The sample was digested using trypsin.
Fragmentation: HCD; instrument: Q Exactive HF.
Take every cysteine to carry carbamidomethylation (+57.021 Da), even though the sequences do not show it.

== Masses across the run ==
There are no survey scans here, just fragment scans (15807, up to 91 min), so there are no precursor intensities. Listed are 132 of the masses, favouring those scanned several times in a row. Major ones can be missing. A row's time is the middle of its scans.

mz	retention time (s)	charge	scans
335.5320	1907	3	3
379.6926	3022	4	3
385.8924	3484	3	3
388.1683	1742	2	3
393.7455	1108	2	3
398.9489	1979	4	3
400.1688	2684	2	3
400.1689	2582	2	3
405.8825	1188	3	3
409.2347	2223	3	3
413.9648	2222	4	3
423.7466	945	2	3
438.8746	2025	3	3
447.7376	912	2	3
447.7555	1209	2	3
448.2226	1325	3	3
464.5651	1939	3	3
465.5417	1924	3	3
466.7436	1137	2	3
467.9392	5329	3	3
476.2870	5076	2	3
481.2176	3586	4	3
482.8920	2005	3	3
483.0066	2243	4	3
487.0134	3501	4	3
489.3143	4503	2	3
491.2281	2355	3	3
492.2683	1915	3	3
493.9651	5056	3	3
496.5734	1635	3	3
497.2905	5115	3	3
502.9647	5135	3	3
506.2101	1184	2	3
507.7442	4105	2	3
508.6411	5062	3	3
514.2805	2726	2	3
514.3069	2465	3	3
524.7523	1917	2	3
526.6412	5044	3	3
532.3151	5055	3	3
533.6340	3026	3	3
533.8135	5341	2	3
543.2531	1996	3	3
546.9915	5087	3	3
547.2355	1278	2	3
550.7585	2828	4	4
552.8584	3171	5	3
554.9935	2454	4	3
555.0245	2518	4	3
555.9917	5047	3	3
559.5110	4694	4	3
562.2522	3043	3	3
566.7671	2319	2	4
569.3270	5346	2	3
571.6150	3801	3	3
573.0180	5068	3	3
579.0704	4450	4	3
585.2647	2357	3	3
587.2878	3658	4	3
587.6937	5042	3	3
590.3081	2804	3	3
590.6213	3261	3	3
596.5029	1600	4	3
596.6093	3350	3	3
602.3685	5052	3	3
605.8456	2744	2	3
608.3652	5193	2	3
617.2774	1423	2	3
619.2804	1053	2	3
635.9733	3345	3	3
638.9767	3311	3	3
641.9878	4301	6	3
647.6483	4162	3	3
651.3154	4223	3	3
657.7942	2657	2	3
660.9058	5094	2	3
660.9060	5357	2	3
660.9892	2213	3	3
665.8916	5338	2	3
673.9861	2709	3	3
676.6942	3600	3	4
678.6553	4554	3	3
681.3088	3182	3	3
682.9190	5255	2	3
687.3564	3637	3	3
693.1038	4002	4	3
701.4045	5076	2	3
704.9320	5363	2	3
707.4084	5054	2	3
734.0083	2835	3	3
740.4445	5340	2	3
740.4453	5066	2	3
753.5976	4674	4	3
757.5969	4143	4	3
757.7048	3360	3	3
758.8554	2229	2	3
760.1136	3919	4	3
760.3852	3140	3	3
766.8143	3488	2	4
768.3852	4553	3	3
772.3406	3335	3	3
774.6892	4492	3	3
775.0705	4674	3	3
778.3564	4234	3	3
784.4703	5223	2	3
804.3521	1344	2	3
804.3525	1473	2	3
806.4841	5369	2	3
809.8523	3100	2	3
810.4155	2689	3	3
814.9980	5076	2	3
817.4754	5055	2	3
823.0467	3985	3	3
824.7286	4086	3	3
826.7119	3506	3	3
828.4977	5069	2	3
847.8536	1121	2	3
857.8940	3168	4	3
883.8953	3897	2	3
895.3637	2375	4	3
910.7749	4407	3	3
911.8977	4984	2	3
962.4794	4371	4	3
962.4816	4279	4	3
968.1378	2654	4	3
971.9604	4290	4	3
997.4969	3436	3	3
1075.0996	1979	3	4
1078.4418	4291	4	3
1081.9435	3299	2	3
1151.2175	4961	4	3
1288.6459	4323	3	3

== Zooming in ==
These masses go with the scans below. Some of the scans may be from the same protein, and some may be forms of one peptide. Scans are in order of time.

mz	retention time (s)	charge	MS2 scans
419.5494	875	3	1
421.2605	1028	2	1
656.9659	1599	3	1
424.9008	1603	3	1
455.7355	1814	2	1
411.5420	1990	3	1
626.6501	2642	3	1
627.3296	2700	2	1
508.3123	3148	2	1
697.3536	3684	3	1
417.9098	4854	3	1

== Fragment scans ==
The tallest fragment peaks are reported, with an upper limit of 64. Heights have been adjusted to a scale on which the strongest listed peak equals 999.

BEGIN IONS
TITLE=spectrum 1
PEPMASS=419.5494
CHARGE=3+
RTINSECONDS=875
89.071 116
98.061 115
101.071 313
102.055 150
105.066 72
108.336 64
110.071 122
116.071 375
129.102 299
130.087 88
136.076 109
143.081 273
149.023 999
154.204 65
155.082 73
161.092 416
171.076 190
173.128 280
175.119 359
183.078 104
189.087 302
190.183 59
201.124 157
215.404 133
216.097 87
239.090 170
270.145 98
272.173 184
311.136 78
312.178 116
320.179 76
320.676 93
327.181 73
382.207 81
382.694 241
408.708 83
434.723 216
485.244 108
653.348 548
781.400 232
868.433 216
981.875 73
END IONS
Matched peaks:
| m/z | ion |
|---|---|
| 175.12 | y1 |
| 312.18 | y2 |
| 653.35 | y6 |
| 327.18 | y6(2+) |
| 781.40 | y7 |
| 868.43 | y8 |
| 434.72 | y8(2+) |
| 485.24 | y9(2+) |
| 189.09 | b2 |
| 382.69 | y7-17(2+) |
| 171.08 | b2-18 |
| 270.15 | b3-18 |
| 161.09 | a2 |
| 173.13 | internal-TV-28 |
| 201.12 | internal-TV |
| 216.10 | internal-SQ |
| 101.07 | imm Q |
| 110.07 | imm H |
Putative IDs:
  STVTSQGGQVHR (0.99)

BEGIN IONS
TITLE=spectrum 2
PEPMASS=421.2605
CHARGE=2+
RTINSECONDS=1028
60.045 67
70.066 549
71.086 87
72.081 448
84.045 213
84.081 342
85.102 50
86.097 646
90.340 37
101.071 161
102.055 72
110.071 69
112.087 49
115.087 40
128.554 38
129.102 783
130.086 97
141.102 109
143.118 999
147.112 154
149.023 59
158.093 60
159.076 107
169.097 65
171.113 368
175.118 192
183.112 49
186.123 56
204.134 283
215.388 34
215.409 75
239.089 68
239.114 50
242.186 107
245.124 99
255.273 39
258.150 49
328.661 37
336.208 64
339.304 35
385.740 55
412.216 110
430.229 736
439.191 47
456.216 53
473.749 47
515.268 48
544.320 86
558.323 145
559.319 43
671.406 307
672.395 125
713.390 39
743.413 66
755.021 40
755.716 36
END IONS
Matched peaks:
| m/z | ion |
|---|---|
| 147.11 | y1 |
| 204.13 | y2 |
| 430.23 | y4 |
| 558.32 | y5 |
| 671.41 | y6 |
| 336.21 | y6(2+) |
| 385.74 | y7(2+) |
| 171.11 | b2 |
| 129.10 | y1-18 |
| 130.09 | y1-17 |
| 186.12 | y2-18 |
| 412.22 | y4-18 |
| 143.12 | a2 |
| 242.19 | internal-LK |
| 70.07 | imm P |
| 72.08 | imm V |
| 84.05 | imm E-18 |
| 84.08 | imm K-17 |
| 86.10 | imm L/I |
| 102.06 | imm E |
Putative IDs:
  AVLKPEGK (0.99)

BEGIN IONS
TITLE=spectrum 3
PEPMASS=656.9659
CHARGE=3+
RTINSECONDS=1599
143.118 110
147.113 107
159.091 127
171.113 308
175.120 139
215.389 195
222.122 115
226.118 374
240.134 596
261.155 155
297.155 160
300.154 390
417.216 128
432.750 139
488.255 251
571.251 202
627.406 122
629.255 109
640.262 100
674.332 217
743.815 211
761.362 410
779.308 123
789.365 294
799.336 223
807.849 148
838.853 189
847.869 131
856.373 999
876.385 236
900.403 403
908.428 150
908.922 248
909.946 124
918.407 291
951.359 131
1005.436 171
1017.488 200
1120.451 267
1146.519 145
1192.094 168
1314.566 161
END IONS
Matched peaks:
| m/z | ion |
|---|---|
| 175.12 | y1 |
| 417.22 | y3 |
| 488.26 | y4 |
| 674.33 | y5 |
| 761.36 | y6 |
| 743.82 | y13(2+) |
| 807.85 | y14(2+) |
| 856.37 | y15(2+) |
| 571.25 | y15(3+) |
| 799.34 | y14-17(2+) |
| 847.87 | y15-17(2+) |
| 240.13 | b2-18 |
| 297.16 | internal-PQA |
| 159.09 | imm W |
Putative IDs:
  EKPQASGHDEESWAQNR (0.99)

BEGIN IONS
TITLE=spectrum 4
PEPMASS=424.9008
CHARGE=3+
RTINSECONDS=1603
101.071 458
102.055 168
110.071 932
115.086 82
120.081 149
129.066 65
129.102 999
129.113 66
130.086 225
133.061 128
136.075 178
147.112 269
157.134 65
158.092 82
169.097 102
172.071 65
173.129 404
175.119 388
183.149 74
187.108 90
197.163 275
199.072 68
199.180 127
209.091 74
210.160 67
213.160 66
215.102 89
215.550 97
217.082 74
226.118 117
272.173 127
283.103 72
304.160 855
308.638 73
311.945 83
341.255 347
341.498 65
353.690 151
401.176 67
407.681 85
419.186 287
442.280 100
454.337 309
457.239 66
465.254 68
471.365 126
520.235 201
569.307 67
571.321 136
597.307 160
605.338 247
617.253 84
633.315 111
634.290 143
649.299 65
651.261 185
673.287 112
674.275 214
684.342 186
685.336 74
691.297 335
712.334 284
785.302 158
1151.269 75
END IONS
Matched peaks:
| m/z | ion |
|---|---|
| 175.12 | y1 |
| 304.16 | y2 |
| 419.19 | y3 |
| 520.24 | y4 |
| 691.30 | y6 |
| 341.26 | b3 |
| 454.34 | b4 |
| 158.09 | y1-17 |
| 401.18 | y3-18 |
| 617.25 | y5-17 |
| 308.64 | y5-18(2+) |
| 673.29 | y6-18 |
| 674.28 | y6-17 |
| 210.16 | b2-18 |
| 101.07 | imm Q |
| 102.06 | imm E |
| 129.11 | imm R |
Putative IDs:
  KVLIQGNTDER (0.99)

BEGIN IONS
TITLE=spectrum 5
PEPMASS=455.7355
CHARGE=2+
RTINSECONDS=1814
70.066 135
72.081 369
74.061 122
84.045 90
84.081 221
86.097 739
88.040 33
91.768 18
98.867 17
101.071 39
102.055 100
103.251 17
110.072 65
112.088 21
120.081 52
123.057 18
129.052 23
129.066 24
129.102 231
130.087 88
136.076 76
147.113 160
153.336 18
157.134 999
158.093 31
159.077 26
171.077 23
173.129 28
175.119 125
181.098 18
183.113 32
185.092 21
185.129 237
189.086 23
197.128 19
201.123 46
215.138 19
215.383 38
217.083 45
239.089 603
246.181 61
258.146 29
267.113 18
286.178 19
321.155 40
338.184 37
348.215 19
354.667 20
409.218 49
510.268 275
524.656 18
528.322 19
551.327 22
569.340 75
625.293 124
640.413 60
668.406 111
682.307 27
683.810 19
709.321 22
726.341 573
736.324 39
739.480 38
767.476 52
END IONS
Matched peaks:
| m/z | ion |
|---|---|
| 175.12 | y1 |
| 338.18 | y2 |
| 409.22 | y3 |
| 510.27 | y4 |
| 625.29 | y5 |
| 215.14 | b2 |
| 286.18 | b3 |
| 158.09 | y1-17 |
| 321.16 | y2-17 |
| 197.13 | b2-18 |
| 74.06 | imm T |
| 86.10 | imm L/I |
| 88.04 | imm D |
| 112.09 | imm R-17 |
| 136.08 | imm Y |
Putative IDs:
  ITADTAYR (0.99)

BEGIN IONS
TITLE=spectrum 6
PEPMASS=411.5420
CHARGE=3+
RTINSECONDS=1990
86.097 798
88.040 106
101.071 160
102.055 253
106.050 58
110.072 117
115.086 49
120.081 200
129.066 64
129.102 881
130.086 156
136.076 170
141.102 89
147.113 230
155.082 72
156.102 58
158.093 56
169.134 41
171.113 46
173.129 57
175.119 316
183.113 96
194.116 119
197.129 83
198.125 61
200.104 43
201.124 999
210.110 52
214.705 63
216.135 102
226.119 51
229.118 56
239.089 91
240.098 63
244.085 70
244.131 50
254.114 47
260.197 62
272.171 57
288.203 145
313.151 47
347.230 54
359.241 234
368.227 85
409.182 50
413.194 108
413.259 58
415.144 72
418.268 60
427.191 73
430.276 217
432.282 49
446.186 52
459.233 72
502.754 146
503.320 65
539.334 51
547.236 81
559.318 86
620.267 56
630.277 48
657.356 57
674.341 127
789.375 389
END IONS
Matched peaks:
| m/z | ion |
|---|---|
| 175.12 | y1 |
| 288.20 | y2 |
| 359.24 | y3 |
| 430.28 | y4 |
| 559.32 | y5 |
| 674.34 | y6 |
| 789.38 | y7 |
| 459.23 | y8(2+) |
| 502.75 | y9(2+) |
| 229.12 | b2 |
| 158.09 | y1-17 |
| 88.04 | a1 |
| 201.12 | a2 |
| 198.13 | internal-SK-18 |
| 216.14 | internal-SK |
| 244.13 | internal-KD |
| 446.19 | internal-SKDD |
| 86.10 | imm L/I |
| 102.06 | imm E |
Putative IDs:
  DLSKDDEAALR (0.99)

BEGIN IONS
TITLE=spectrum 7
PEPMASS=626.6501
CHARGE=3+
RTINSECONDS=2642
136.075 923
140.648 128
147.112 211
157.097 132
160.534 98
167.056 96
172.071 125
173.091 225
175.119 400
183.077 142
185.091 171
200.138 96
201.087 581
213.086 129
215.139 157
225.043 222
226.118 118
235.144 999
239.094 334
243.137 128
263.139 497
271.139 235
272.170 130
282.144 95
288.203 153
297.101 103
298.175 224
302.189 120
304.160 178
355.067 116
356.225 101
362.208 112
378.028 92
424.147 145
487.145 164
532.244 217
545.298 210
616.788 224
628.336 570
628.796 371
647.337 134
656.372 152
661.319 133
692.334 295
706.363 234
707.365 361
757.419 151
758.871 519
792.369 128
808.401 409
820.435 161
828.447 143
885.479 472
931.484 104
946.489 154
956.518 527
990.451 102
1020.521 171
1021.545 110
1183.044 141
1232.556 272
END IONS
Matched peaks:
| m/z | ion |
|---|---|
| 175.12 | y1 |
| 288.20 | y2 |
| 545.30 | y4 |
| 243.14 | b2 |
| 616.79 | b11(2+) |
| 628.34 | y5-18 |
| 215.14 | a2 |
Putative IDs:
  EIWSGTDSTVRTEQLR (0.35)
  VYVGNLGNNGNKTELER with an M+1 precursor (0.20)
  something unlisted (0.45)

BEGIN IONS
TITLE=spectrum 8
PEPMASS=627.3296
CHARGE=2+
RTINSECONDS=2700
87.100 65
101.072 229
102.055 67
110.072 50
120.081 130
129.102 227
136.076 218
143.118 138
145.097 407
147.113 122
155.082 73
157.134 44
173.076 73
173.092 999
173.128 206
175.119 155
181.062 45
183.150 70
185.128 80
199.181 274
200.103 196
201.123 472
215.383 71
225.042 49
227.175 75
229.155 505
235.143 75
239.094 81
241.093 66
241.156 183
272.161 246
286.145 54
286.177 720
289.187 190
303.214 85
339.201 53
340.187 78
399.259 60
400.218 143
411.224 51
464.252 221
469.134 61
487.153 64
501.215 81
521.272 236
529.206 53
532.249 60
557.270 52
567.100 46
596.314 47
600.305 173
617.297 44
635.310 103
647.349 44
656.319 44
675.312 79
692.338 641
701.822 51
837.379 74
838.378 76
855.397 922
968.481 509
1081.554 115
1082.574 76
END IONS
Matched peaks:
| m/z | ion |
|---|---|
| 147.11 | y1 |
| 968.48 | y10 |
| 173.09 | b2 |
| 286.18 | b3 |
| 129.10 | y1-18 |
| 201.12 | y2-17 |
| 155.08 | b2-18 |
| 339.20 | b4-18 |
| 145.10 | a2 |
| 120.08 | imm F |
| 136.08 | imm Y |
Putative IDs:
  ATIAGSYAFGPAK (0.25)
  something unlisted (0.75)

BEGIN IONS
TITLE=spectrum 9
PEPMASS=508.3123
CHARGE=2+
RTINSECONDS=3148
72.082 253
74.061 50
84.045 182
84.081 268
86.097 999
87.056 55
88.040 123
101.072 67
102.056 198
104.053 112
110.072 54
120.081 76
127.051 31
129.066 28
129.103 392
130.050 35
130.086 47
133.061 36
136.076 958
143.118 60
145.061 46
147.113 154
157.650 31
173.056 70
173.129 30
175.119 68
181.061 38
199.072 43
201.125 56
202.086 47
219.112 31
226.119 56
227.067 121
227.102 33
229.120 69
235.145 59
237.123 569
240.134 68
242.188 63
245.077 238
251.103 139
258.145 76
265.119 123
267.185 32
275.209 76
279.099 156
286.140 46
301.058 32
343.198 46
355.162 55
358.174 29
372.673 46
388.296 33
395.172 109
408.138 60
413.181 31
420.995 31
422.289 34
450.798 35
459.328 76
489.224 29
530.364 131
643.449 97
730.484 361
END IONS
Matched peaks:
| m/z | ion |
|---|---|
| 147.11 | y1 |
| 275.21 | y2 |
| 388.30 | y3 |
| 459.33 | y4 |
| 258.15 | b2 |
| 129.10 | y1-18 |
| 130.09 | y1-17 |
| 240.13 | b2-18 |
| 102.06 | a1 |
| 72.08 | imm V |
| 84.05 | imm E-18 |
| 84.08 | imm K-17 |
| 86.10 | imm L/I |
Putative IDs:
  EKVAEALKK (0.50)
  something unlisted (0.50)

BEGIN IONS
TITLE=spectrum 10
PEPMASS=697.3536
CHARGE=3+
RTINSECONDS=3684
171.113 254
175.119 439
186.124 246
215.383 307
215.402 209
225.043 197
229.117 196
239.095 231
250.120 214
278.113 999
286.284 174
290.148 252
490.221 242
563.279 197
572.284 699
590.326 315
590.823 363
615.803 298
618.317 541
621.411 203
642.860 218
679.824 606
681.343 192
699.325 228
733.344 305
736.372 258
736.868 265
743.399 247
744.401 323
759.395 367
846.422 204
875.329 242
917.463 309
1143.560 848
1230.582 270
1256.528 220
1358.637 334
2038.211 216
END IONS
Matched peaks:
| m/z | ion |
|---|---|
| 175.12 | y1 |
| 290.15 | y2 |
| 490.22 | y4 |
| 618.32 | y5 |
| 733.34 | y6 |
| 846.42 | y7 |
| 917.46 | y8 |
| 1143.56 | y10 |
| 572.28 | y10(2+) |
| 1230.58 | y11 |
| 615.80 | y11(2+) |
| 1358.64 | y13 |
| 679.82 | y13(2+) |
| 736.37 | y14(2+) |
| 278.11 | b2 |
| 563.28 | y10-18(2+) |
| 250.12 | a2 |
| 171.11 | internal-IG |
| 229.12 | internal-VE |
| 736.87 | y14(2+) iso1 |
Putative IDs:
  YNVELIGASPEAIDKAEDR (0.99)

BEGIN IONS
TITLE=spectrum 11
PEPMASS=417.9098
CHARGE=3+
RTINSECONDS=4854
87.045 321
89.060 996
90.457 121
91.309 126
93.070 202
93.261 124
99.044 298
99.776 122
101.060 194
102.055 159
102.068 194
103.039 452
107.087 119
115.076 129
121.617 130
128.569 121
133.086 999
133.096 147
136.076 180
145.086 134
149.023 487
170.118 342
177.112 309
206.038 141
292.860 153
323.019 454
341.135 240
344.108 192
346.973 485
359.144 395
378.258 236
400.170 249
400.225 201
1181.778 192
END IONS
Matched peaks:
| m/z | ion |
|---|---|
| 145.09 | y2(2+) |
Putative IDs:
  TTLLNHVLANR (0.60)
  something unlisted (0.40)

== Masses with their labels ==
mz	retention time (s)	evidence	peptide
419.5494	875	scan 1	STVTSQGGQVHR
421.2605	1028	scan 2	AVLKPEGK
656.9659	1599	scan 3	EKPQASGHDEESWAQNR
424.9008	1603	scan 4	KVLIQGNTDER
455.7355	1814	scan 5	ITADTAYR
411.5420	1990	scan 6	DLSKDDEAALR
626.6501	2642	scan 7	EIWSGTDSTVRTEQLR (only a guess)
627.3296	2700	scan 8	ATIAGSYAFGPAK (only a guess)
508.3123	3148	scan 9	EKVAEALKK (only a guess)
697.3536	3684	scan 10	YNVELIGASPEAIDKAEDR
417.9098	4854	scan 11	TTLLNHVLANR (uncertain)